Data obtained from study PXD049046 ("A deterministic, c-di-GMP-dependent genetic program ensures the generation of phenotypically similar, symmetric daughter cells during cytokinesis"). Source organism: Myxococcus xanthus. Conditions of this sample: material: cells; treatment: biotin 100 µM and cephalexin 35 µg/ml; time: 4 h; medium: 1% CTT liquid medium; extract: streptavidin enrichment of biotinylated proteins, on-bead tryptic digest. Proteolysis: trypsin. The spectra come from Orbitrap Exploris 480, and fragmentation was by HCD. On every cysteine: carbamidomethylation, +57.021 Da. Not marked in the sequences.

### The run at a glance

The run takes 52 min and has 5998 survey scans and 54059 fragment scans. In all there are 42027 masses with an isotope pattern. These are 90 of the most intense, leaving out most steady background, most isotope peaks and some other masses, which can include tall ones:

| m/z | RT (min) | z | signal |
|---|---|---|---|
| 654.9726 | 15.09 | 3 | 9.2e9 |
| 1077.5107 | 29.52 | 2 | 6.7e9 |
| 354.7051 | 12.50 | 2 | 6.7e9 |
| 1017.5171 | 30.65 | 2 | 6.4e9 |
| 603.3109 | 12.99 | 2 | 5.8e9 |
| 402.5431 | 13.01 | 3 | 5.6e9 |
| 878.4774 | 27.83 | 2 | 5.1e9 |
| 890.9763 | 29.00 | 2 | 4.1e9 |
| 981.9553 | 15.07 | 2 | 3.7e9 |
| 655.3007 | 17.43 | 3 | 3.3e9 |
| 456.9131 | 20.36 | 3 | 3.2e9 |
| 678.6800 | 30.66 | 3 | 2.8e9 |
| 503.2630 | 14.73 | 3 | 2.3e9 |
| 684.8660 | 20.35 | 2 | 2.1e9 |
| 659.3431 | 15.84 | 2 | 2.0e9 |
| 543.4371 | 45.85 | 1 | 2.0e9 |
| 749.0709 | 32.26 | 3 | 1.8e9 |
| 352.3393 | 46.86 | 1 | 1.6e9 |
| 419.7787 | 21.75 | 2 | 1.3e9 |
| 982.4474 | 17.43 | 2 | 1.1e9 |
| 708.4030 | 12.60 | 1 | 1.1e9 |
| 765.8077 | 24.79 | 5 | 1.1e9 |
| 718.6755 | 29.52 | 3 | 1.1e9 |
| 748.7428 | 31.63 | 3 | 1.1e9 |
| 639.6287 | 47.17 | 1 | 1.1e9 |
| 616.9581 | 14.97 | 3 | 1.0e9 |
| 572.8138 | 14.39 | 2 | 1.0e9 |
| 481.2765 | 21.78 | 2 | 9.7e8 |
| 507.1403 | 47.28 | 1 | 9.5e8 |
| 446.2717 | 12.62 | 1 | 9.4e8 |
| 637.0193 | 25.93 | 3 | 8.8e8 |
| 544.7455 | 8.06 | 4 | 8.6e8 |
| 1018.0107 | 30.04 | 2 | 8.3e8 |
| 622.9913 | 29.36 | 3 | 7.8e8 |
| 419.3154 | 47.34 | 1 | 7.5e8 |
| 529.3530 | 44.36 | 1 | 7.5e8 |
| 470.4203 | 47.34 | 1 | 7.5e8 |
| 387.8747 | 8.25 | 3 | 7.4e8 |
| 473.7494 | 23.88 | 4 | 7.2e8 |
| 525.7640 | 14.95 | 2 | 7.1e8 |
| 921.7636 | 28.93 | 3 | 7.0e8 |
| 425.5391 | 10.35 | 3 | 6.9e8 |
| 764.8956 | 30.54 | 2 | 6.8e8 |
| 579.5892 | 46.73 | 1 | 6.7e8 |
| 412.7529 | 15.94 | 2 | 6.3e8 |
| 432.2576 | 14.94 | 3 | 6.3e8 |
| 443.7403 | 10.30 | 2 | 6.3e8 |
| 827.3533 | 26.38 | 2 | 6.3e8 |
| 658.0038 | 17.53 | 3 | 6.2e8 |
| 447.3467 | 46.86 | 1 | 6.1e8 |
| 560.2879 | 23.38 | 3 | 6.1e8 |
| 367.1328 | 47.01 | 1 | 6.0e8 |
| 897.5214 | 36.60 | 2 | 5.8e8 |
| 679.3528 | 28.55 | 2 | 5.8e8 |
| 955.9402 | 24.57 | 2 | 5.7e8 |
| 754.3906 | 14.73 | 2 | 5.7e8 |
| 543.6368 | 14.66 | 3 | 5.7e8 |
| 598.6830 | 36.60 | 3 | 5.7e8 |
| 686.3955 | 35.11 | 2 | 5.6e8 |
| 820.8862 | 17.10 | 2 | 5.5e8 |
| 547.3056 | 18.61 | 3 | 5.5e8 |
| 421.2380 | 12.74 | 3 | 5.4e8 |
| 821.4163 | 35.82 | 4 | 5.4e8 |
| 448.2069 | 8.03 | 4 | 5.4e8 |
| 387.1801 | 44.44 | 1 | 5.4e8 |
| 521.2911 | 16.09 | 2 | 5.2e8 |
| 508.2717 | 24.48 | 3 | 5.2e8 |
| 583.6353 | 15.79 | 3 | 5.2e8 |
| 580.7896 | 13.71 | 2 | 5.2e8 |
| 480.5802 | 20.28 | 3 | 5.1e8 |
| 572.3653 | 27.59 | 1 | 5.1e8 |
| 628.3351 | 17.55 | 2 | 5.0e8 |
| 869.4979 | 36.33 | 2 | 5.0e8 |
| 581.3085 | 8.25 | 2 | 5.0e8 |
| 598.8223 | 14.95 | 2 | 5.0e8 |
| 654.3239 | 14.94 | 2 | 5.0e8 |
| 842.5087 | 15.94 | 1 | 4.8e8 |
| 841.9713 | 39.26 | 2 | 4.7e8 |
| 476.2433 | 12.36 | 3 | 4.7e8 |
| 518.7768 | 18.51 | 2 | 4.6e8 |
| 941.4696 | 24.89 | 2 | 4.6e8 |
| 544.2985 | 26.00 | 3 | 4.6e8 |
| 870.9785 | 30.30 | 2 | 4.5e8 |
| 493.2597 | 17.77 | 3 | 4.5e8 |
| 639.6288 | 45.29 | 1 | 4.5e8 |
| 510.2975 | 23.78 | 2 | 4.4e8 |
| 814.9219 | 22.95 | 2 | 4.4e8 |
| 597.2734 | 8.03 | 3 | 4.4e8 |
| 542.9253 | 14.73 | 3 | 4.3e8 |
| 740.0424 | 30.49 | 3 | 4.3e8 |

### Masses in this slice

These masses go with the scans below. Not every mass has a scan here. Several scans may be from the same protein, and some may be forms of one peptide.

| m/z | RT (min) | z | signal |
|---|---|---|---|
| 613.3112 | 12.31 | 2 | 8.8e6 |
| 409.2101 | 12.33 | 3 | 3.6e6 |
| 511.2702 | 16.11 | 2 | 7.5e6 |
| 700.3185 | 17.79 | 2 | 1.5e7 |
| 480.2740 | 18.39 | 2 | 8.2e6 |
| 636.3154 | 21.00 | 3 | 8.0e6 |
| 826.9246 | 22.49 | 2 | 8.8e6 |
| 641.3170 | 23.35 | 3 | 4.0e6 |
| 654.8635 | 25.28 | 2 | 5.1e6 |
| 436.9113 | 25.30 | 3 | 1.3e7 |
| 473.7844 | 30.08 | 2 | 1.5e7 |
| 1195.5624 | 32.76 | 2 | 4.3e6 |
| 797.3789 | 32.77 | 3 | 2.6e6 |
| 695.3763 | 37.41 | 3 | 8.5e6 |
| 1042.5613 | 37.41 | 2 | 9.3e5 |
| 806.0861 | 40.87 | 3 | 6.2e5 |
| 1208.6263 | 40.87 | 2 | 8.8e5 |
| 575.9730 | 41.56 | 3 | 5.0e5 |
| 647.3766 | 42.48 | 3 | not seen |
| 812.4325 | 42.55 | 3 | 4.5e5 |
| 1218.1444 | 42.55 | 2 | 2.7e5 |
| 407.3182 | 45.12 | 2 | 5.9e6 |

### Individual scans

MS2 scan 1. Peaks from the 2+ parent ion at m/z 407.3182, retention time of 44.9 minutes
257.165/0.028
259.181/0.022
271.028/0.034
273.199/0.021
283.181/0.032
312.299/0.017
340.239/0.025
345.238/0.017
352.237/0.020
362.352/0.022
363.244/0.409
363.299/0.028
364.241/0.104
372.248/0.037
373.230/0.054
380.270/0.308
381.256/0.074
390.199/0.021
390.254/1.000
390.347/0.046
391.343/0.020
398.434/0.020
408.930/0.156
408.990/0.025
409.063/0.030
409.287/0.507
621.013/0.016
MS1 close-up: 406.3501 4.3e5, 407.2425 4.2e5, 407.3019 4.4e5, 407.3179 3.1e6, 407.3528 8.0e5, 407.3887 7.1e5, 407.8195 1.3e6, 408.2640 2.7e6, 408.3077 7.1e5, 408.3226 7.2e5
Best candidate: none found

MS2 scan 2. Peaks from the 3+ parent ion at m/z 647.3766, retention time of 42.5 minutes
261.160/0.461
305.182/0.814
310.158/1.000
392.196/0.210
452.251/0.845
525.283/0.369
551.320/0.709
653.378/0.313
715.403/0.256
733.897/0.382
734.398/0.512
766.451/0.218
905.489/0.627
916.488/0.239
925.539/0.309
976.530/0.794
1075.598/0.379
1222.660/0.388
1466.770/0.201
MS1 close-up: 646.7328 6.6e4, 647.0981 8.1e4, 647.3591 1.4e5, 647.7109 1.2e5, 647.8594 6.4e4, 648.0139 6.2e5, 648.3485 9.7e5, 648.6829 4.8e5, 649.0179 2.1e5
Best candidate: unassigned

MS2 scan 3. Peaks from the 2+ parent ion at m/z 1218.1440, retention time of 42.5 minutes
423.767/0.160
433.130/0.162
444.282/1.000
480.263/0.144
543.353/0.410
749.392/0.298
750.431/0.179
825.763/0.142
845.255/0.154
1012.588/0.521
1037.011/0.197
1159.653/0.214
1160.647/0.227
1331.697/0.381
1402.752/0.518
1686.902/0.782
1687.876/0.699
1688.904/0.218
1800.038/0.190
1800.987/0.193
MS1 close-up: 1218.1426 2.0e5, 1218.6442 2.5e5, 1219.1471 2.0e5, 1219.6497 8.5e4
Best candidate: GVGFFQIGGGIAGDFPICVVPSIK
Match probability: 90%
Lower-ranked matches: none found
Source protein: Deoxyhypusine synthase family protein (MXAN_1678, Q1DBP3)
Interpreted peaks:
444.282,y4
543.353,y5
749.392,b7
1012.588,y9
1159.653,y10
1160.647,y10 13C
1331.697,y12
1402.752,y13
1686.902,y17

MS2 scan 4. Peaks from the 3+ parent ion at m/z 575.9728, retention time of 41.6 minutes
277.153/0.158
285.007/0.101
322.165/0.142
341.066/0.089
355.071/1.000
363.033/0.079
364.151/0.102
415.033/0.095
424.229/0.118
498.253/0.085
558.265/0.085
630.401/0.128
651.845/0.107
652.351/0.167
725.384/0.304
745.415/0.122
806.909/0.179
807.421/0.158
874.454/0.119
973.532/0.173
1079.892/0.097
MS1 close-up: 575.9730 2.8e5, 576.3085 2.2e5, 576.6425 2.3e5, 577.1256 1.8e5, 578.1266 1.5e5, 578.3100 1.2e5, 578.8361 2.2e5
Best candidate: IYFSEIVEDVIDRK
Match probability: 99%
Lower-ranked matches: none found
Source protein: DUF2326 domain-containing protein (MXAN_1905, Q1DB23)
Interpreted peaks:
277.153,b2
364.151,int FSE
424.229,b3
630.401,y5
651.845,y11^2+
652.351,y11^2+ 13C
725.384,y12^2+
745.415,y6
806.909,y13^2+
874.454,y7
973.532,y8

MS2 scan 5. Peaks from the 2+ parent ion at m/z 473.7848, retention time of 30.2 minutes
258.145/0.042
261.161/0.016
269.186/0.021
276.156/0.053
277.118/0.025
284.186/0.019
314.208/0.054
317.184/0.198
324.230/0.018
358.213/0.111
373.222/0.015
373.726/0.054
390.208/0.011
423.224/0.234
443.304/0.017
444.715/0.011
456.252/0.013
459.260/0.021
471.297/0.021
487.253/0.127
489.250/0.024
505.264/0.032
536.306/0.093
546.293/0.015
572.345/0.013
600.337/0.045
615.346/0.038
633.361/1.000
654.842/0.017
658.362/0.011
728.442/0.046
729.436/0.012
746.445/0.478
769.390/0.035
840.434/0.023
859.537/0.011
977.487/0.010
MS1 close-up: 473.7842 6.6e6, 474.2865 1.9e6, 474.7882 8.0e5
Best candidate: SLLPLFEK
Match probability: 99%
Lower-ranked matches: none found
Source protein: Medium-chain fatty acid--CoA ligase (alkK, Q1CYM5)
Interpreted peaks:
258.145,y2-H2O
261.161,int LF
276.156,y2
277.118,int FE
314.208,b3
317.184,y5^2+
324.230,int LLP
358.213,int PLF
373.726,y6^2+
423.224,y3
471.297,int LPLF
487.253,int PLFE
536.306,y4
615.346,y5-H2O
633.361,y5
728.442,y6-H2O
746.445,y6
859.537,y7

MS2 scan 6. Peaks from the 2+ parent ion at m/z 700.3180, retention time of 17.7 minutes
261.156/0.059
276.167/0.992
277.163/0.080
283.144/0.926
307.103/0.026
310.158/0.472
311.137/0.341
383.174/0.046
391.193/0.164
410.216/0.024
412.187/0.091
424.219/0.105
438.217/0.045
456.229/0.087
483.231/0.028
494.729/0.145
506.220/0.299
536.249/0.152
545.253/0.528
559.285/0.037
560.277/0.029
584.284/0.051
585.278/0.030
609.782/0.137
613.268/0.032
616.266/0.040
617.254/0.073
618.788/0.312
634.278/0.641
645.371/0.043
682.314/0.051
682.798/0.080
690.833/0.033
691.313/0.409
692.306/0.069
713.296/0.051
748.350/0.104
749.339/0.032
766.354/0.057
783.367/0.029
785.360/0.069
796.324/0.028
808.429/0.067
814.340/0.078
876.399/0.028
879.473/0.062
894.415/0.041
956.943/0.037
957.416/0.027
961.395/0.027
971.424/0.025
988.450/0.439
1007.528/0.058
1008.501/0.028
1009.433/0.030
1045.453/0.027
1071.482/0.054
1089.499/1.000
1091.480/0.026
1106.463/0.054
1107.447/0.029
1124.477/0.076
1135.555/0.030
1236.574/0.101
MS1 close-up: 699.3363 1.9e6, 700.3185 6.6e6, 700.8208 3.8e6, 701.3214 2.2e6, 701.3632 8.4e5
Best candidate: YFTK(bio)QDDTR
Match probability: 90%
Lower-ranked matches: none found
Source protein: Deoxyhypusine synthase family protein (MXAN_1678, Q1DBP3)
Interpreted peaks:
276.167,y2
283.144,a2
311.137,b2
391.193,y3
412.187,b3
438.217,int TK(bio)-H2O
456.229,int TK(bio)
494.729,y6^2+
506.220,y4
536.249,y7-H2O^2+
545.253,y7^2+
584.284,int TK(bio)Q
609.782,y8-H2O^2+
613.268,b8^2+
616.266,y5-H2O
617.254,y5-NH3
618.788,y8^2+
634.278,y5
691.313,p-H2O^2+
713.296,int K(bio)QDD
748.350,b4-H2O
749.339,b4-NH3
766.354,b4
876.399,b5-H2O
894.415,b5
971.424,y6-NH3
988.450,y6
1071.482,y7-H2O
1089.499,y7
1106.463,b7-H2O
1107.447,b7-NH3
1124.477,b7
1236.574,y8

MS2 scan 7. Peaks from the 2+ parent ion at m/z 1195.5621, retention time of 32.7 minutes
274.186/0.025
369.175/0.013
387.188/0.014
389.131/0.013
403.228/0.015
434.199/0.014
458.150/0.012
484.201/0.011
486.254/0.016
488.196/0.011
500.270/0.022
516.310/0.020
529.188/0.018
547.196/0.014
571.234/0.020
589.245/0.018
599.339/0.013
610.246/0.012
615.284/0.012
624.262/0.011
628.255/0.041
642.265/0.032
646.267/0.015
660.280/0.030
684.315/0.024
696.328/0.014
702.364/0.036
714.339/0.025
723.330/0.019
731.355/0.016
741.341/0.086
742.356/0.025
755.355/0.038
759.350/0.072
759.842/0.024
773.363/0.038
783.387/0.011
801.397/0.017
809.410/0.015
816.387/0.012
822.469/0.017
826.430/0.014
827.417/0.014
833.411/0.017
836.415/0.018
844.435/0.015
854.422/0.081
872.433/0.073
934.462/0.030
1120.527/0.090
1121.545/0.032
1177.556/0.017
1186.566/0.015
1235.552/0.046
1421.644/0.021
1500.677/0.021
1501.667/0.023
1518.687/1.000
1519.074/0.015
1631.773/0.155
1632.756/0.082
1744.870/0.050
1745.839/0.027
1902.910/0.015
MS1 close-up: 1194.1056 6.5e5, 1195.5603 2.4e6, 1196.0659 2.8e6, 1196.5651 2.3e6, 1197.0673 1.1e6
Best candidate: VASDDGTLLPWDGETMGELEVR
Match probability: 98%
Lower-ranked matches: none found
Source protein: Medium-chain fatty acid--CoA ligase (alkK, Q1CYM5)
Interpreted peaks:
274.186,y2
387.188,int DGTL
389.131,int ASDD
403.228,y3
488.196,b5
516.310,y4
628.255,b7-H2O
646.267,b7
702.364,y6
731.355,a8
741.341,b8-H2O
759.350,b8
759.842,y13^2+
816.387,y14^2+
833.411,y7
844.435,a9
854.422,b9-H2O
872.433,b9
934.462,y8
1120.527,y10
1186.566,p-H2O^2+
1235.552,y11
1421.644,y12
1500.677,y13-H2O
1501.667,y13-NH3
1518.687,y13
1631.773,y14
1744.870,y15
1902.910,y17

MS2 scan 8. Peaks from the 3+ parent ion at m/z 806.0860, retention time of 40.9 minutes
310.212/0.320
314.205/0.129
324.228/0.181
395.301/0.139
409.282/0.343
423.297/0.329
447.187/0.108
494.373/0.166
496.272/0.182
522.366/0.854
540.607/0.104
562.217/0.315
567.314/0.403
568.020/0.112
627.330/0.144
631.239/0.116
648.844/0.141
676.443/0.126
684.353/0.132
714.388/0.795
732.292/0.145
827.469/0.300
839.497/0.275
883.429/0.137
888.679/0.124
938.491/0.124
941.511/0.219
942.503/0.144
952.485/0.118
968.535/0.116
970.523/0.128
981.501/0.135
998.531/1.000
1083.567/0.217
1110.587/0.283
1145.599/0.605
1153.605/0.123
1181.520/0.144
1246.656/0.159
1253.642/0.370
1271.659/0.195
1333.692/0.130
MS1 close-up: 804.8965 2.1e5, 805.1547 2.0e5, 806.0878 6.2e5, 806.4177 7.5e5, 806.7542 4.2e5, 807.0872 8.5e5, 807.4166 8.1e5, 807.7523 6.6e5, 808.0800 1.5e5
Best candidate: LPIVVPGYEDSTFGNIFASYVK
Match probability: 99%
Lower-ranked matches: none found
Source protein: Deoxyhypusine synthase family protein (MXAN_1678, Q1DBP3)
Interpreted peaks:
310.212,int PIV
324.228,b3
395.301,a4
409.282,int PIVV
423.297,b4
447.187,int PGYE
494.373,a5
496.272,y4
522.366,b5
562.217,int PGYED
567.314,y5
676.443,b7
714.388,y6
827.469,y7
839.497,b8
941.511,y8
968.535,b9
981.501,y9-NH3
998.531,y9
1083.567,b10
1145.599,y10
1246.656,y11
1253.642,b12-H2O
1271.659,b12
1333.692,y12

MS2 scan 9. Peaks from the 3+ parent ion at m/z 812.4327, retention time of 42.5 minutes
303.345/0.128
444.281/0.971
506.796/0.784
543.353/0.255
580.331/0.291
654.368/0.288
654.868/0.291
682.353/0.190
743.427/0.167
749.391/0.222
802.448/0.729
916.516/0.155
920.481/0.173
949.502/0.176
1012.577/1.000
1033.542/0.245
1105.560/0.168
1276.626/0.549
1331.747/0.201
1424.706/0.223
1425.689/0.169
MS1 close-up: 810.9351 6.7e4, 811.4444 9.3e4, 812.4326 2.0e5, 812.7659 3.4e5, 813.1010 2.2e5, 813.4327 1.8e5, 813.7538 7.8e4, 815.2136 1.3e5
Same neutral mass as scan 3, at another charge and at about the same time. Shared peaks include that scan's b7, y4, y5 and y9.
Best candidate: GVGFFQIGGGIAGDFPICVVPSIK
Match probability: 90%
Lower-ranked matches: none found
Source protein: Deoxyhypusine synthase family protein (MXAN_1678, Q1DBP3)
Interpreted peaks:
444.281,y4
506.796,y9^2+
543.353,y5
580.331,y10^2+
749.391,b7
802.448,y7
1012.577,y9
1033.542,b11
1276.626,b14

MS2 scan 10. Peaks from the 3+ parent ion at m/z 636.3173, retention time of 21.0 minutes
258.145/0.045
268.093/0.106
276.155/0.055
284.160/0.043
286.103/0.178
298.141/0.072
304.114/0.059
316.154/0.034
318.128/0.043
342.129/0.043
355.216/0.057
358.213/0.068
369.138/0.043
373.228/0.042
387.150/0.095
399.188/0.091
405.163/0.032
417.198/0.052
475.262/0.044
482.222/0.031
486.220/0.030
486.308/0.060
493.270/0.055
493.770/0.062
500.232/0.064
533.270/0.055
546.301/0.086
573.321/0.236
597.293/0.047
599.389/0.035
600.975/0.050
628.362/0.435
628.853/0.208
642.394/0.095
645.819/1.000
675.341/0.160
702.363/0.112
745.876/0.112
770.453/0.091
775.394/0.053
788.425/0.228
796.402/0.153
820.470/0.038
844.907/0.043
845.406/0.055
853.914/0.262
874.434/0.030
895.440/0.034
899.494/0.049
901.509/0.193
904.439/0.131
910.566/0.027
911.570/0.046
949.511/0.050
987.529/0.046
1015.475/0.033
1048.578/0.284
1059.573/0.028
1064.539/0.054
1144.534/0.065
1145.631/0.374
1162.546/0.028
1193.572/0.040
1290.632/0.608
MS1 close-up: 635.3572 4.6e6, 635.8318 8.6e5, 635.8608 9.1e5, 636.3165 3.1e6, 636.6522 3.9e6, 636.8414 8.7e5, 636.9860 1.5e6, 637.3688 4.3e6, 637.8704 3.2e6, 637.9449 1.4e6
Best candidate: VTDTSIPEDEAFRAVEK
Match probability: 99%
Lower-ranked matches: none found
Source protein: Deoxyhypusine synthase family protein (MXAN_1678, Q1DBP3)
Interpreted peaks:
258.145,y2-H2O
276.155,y2
286.103,int DTS-H2O
298.141,b3-H2O
304.114,int DTS
316.154,b3
318.128,int TDT
342.129,int PED
399.188,b4-H2O
405.163,int TDTS
417.198,b4
475.262,y8^2+
486.220,b5-H2O
597.293,y10^2+
645.819,y11^2+
702.363,y12^2+
745.876,y13^2+
796.402,y14^2+
820.470,y7
844.907,y15-H2O^2+
845.406,y15-NH3^2+
853.914,y15^2+
895.440,y16-H2O^2+
904.439,y16^2+
949.511,y8
1064.539,y9
1193.572,y10
1290.632,y11

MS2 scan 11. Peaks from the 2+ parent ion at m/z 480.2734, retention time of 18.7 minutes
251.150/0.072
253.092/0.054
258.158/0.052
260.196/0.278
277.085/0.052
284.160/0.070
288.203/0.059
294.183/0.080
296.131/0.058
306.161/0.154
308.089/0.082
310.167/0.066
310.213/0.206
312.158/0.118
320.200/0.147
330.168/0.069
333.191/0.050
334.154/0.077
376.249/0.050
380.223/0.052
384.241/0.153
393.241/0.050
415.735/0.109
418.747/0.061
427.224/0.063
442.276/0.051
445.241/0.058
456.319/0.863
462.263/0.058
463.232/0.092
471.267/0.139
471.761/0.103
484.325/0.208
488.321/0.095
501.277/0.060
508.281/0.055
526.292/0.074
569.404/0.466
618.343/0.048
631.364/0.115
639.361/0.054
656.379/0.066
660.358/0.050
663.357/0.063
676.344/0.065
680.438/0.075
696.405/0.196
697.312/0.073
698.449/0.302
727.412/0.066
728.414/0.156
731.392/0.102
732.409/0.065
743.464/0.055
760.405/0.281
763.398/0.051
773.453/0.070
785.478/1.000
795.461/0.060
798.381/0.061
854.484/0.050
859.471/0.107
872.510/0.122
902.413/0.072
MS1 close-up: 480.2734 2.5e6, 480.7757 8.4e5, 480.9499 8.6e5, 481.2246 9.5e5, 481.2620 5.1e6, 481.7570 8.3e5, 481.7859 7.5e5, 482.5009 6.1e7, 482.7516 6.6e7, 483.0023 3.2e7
Best candidate: SSSELPVLK
Match probability: 99%
Lower-ranked matches: none found
Source protein: Deoxyhypusine synthase family protein (MXAN_1678, Q1DBP3)
Interpreted peaks:
260.196,y2
310.213,int LPV
312.158,int SEL-H2O
330.168,int SEL
384.241,y7-H2O^2+
393.241,y7^2+
456.319,y4
471.267,p-H2O^2+
471.761,p-NH3^2+
569.404,y5
680.438,y6-H2O
698.449,y6
785.478,y7
872.510,y8

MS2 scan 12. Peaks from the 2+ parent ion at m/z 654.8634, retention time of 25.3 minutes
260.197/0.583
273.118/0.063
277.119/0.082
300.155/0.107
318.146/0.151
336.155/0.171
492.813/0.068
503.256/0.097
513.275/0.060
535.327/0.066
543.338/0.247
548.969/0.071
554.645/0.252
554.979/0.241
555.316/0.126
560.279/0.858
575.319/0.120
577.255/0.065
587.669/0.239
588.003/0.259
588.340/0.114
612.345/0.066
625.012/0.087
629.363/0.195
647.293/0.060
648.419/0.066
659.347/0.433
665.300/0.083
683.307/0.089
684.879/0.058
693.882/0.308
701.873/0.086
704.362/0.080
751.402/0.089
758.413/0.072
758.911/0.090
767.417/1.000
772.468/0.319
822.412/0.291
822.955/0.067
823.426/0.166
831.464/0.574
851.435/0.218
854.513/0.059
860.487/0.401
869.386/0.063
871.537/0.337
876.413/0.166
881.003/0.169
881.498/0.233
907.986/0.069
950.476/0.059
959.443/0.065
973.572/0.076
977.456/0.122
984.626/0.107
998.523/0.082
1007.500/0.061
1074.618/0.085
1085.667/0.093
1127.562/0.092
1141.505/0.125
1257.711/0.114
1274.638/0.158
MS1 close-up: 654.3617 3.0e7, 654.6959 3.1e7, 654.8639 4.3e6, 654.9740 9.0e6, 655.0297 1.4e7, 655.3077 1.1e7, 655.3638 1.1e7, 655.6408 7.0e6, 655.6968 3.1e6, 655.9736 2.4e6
Best candidate: SFTLPDLPYKK
Match probability: 90%
Lower-ranked matches: none found
Source protein: Superoxide dismutase (sodB, Q1D2Y6)
Interpreted peaks:
318.146,b3-H2O
336.155,b3
535.327,y4
860.487,y7
973.572,y8
1074.618,y9
Likely interfering peptide: AEVKFEGDTLVNRIELK, charge 3, m/z 654.36; its peaks: y2 260.197, b3 300.155, b5 575.319, b6 704.362, y6 772.468, y7 871.537, b8 876.413, b9 977.456, y8 984.626, y9 1085.667, y11 1257.711

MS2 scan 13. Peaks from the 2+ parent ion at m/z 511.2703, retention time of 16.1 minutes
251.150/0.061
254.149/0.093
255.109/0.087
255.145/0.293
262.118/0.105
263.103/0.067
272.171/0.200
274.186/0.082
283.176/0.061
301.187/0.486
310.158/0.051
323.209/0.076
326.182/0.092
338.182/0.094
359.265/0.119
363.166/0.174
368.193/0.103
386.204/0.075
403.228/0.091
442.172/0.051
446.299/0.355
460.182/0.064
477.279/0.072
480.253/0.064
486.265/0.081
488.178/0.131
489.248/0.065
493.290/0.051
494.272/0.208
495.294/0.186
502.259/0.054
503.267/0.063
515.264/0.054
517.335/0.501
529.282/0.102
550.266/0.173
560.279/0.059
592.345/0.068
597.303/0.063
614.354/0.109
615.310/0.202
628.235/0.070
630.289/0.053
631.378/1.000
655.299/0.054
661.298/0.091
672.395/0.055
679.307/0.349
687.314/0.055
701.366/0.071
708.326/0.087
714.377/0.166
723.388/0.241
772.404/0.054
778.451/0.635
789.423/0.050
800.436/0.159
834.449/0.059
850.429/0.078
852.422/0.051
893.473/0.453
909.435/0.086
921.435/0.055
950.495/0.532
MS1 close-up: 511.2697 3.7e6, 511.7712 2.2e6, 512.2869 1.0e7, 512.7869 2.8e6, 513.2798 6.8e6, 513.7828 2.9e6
Best candidate: AGDFNASIVK
Match probability: 99%
Lower-ranked matches: none found
Source protein: Deoxyhypusine synthase family protein (MXAN_1678, Q1DBP3)
Interpreted peaks:
262.118,int FN
263.103,int DF
359.265,y3
386.204,int NASI
446.299,y4
488.178,b5-NH3
517.335,y5
614.354,y6-NH3
631.378,y6
778.451,y7
893.473,y8
950.495,y9

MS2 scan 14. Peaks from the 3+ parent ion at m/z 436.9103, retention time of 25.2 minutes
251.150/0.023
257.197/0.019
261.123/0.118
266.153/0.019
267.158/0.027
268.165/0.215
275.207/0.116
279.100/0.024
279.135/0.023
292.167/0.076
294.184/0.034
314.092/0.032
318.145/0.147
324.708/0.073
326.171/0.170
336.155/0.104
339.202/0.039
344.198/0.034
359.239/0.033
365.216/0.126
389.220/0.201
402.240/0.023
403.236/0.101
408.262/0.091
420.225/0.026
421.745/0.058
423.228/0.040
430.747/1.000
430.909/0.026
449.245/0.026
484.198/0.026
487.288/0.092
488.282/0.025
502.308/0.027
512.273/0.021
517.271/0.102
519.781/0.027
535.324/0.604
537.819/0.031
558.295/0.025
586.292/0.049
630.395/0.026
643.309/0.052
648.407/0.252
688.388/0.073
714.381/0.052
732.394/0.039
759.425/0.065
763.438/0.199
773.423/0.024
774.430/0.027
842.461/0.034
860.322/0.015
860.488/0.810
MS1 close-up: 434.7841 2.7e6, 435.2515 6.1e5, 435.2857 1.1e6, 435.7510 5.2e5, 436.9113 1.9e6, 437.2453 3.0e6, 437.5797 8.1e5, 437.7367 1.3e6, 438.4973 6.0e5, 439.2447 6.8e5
The same neutral mass as scan 12, at another charge and at about the same time. Shared peaks include that scan's b3, y4 and y7.
Best candidate: SFTLPDLPYKK
Match probability: 99%
Lower-ranked matches: none found
Source protein: Superoxide dismutase (sodB, Q1D2Y6)
Interpreted peaks:
257.197,y2-H2O
261.123,int PY
268.165,y4^2+
275.207,y2
292.167,int YK
318.145,b3-H2O
324.708,y5^2+
326.171,int LPD
336.155,b3
389.220,int PYK
421.745,y7-H2O^2+
430.747,y7^2+
430.909,p-H2O^3+
449.245,b4
487.288,y8^2+
535.324,y4
537.819,y9^2+
586.292,int PDLPY
643.309,b6-H2O
648.407,y5
714.381,int PDLPYK
763.438,y6
860.488,y7

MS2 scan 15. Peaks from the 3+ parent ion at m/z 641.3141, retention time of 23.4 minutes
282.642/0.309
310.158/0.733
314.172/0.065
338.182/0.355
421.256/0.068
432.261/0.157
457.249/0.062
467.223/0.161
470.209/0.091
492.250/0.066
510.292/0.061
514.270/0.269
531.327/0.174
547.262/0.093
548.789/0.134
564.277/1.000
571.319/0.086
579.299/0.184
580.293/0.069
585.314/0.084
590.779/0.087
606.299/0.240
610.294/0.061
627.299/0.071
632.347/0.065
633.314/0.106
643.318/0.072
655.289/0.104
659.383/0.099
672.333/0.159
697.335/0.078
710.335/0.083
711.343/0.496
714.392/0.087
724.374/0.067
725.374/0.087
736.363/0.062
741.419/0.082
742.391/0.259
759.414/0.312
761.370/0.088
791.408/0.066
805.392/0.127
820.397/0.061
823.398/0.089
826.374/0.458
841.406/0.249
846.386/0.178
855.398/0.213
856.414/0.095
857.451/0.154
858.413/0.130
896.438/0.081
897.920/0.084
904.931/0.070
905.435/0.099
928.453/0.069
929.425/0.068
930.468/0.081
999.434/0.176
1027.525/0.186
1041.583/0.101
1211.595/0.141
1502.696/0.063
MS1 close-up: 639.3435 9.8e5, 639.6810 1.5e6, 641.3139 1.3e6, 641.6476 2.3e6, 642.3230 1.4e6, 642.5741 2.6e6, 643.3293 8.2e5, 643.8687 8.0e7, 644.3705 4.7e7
Best candidate: LVAHTGYK(bio)DFPEYR
Match probability: 90%
Lower-ranked matches: none found
Source protein: Deoxyhypusine synthase family protein (MXAN_1678, Q1DBP3)
Interpreted peaks:
282.642,y4^2+
338.182,y2
421.256,b4
467.223,y3
470.209,int K(bio)D
547.262,y4-NH3
548.789,b8^2+
564.277,y4
590.779,y7^2+
606.299,b9^2+
711.343,y5
714.392,a7
724.374,b7-H2O
742.391,b7
826.374,y6
846.386,y12-H2O^2+
855.398,y12^2+
904.931,y13^2+
905.435,y13^2+ 13C
1211.595,b9

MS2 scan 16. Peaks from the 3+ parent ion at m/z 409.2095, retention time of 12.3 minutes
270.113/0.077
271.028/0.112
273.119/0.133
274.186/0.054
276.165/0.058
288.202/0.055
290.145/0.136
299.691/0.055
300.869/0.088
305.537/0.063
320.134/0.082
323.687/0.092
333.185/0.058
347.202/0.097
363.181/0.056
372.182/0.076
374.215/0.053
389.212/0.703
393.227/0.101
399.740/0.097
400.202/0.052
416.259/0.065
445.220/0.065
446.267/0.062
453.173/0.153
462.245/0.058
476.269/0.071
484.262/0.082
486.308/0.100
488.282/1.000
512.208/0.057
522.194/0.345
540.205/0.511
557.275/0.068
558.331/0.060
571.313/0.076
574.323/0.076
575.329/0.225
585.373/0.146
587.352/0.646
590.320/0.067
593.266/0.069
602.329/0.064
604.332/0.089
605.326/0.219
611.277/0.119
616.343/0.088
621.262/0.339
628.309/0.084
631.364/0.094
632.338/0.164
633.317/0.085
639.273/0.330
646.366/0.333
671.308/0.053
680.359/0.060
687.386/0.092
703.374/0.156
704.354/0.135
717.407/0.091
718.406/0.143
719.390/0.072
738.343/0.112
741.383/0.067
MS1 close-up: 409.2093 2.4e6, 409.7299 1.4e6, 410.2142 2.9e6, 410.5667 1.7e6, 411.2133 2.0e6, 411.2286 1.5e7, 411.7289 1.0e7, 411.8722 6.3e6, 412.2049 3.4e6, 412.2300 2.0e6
Best candidate: HAEDSVVVVDR
Match probability: 99%
Lower-ranked matches: none found
Source protein: Medium-chain fatty acid--CoA ligase (alkK, Q1CYM5)
Interpreted peaks:
273.119,y2-NH3
290.145,y2
320.134,b6^2+
372.182,y3-NH3
389.212,y3
453.173,b4
488.282,y4
512.208,a5
522.194,b5-H2O
540.205,b5
587.352,y5
611.277,a6
621.262,b6-H2O
639.273,b6
738.343,b7

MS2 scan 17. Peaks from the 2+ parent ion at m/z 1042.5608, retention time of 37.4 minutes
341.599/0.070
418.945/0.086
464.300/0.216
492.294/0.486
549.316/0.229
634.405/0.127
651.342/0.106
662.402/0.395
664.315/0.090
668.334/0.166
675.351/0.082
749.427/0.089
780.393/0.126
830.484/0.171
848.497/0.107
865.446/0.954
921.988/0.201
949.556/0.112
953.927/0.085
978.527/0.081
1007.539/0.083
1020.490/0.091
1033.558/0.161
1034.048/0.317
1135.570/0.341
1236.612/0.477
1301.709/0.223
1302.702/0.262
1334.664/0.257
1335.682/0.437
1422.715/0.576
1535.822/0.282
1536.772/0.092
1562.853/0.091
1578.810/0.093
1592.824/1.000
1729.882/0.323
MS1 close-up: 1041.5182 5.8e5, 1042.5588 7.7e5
Best candidate: AGLIHGLSVTGANIEESLFR
Match probability: 99%
Lower-ranked matches: none found
Source protein: Deoxyhypusine synthase family protein (MXAN_1678, Q1DBP3)
Interpreted peaks:
464.300,a5
492.294,b5
549.316,b6
634.405,a7
651.342,y5
662.402,b7
749.427,b8
780.393,y6
830.484,b9-H2O
848.497,b9
865.446,y16^2+
921.988,y17^2+
949.556,b10
978.527,y18^2+
1033.558,p-H2O^2+
1034.048,p-NH3^2+
1135.570,y10
1236.612,y11
1335.682,y12
1422.715,y13
1535.822,y14
1592.824,y15
1729.882,y16

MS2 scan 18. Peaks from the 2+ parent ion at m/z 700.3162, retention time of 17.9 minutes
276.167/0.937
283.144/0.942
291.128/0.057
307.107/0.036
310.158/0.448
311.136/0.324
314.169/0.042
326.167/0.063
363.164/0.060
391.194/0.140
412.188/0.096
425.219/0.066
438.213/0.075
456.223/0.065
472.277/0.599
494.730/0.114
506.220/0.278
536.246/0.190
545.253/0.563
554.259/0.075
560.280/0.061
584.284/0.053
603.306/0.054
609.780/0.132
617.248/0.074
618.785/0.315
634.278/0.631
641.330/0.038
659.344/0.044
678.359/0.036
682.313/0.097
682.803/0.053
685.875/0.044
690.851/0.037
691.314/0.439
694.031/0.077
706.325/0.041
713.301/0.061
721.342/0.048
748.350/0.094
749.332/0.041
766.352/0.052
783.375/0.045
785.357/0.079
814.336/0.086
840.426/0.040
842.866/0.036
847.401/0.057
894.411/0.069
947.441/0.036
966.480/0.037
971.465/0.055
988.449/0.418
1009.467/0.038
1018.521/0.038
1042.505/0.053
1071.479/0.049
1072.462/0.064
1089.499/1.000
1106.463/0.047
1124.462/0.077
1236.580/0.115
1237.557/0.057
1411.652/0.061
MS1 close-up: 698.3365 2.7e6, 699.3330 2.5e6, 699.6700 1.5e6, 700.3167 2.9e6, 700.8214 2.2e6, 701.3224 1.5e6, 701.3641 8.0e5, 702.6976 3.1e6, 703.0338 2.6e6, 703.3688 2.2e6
The same precursor as scan 6 and at about the same time. The peaks in common include that scan's y4, y5, y6, y6^2+, y7, y7^2+, y8 and y8^2+.
Best candidate: YFTK(bio)QDDTR
Match probability: 90%
Lower-ranked matches: none found
Source protein: Deoxyhypusine synthase family protein (MXAN_1678, Q1DBP3)
Interpreted peaks:
276.167,y2
283.144,a2
311.136,b2
391.194,y3
412.188,b3
494.730,y6^2+
506.220,y4
536.246,y7-H2O^2+
545.253,y7^2+
584.284,int TK(bio)Q
609.780,y8-H2O^2+
617.248,y5-NH3
618.785,y8^2+
634.278,y5
691.314,p-H2O^2+
748.350,b4-H2O
749.332,b4-NH3
766.352,b4
894.411,b5
988.449,y6
1071.479,y7-H2O
1072.462,y7-NH3
1089.499,y7
1106.463,b7-H2O
1124.462,b7
1236.580,y8

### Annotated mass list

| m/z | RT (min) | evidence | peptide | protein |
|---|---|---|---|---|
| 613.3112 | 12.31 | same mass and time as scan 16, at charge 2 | HAEDSVVVVDR | alkK |
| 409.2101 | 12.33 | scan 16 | HAEDSVVVVDR | alkK |
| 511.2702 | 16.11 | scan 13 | AGDFNASIVK | Deoxyhypusine synthase family protein (Q1DBP3) |
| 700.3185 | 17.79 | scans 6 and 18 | YFTK(bio)QDDTR | Deoxyhypusine synthase family protein (Q1DBP3) |
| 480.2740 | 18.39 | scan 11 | SSSELPVLK | Deoxyhypusine synthase family protein (Q1DBP3) |
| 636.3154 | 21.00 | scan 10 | VTDTSIPEDEAFRAVEK | Deoxyhypusine synthase family protein (Q1DBP3) |
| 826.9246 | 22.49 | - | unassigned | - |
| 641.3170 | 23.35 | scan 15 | LVAHTGYK(bio)DFPEYR | Deoxyhypusine synthase family protein (Q1DBP3) |
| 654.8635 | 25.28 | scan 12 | SFTLPDLPYKK | sodB |
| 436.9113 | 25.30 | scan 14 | SFTLPDLPYKK | sodB |
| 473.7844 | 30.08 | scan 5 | SLLPLFEK | alkK |
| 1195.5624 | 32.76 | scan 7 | VASDDGTLLPWDGETMGELEVR | alkK |
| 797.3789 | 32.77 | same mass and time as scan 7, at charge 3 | VASDDGTLLPWDGETMGELEVR | alkK |
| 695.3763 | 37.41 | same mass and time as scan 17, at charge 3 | AGLIHGLSVTGANIEESLFR | Deoxyhypusine synthase family protein (Q1DBP3) |
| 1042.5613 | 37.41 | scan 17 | AGLIHGLSVTGANIEESLFR | Deoxyhypusine synthase family protein (Q1DBP3) |
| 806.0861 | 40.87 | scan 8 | LPIVVPGYEDSTFGNIFASYVK | Deoxyhypusine synthase family protein (Q1DBP3) |
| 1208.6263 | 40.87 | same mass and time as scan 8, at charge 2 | LPIVVPGYEDSTFGNIFASYVK | Deoxyhypusine synthase family protein (Q1DBP3) |
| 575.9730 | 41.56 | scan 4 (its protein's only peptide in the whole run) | IYFSEIVEDVIDRK | DUF2326 domain-containing protein (Q1DB23) (rests on one peptide) |
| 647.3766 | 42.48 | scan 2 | unassigned | - |
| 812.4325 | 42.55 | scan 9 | GVGFFQIGGGIAGDFPICVVPSIK | Deoxyhypusine synthase family protein (Q1DBP3) |
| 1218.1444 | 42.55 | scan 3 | GVGFFQIGGGIAGDFPICVVPSIK | Deoxyhypusine synthase family protein (Q1DBP3) |
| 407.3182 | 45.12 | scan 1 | unassigned | - |

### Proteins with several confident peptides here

- Scans 3, 6, 8, 9, 10, 11, 13, 15, 17 and 18: 8 peptides of Deoxyhypusine synthase family protein (MXAN_1678, Q1DBP3). These scans cover residues 2-10, 64-106, 115-131, 182-213 and 234-257 of its 340 residues.
- Scans 5, 7 and 16: 3 peptides of Medium-chain fatty acid--CoA ligase (alkK, Q1CYM5). These scans cover residues 110-128 and 369-390 of its 547 residues.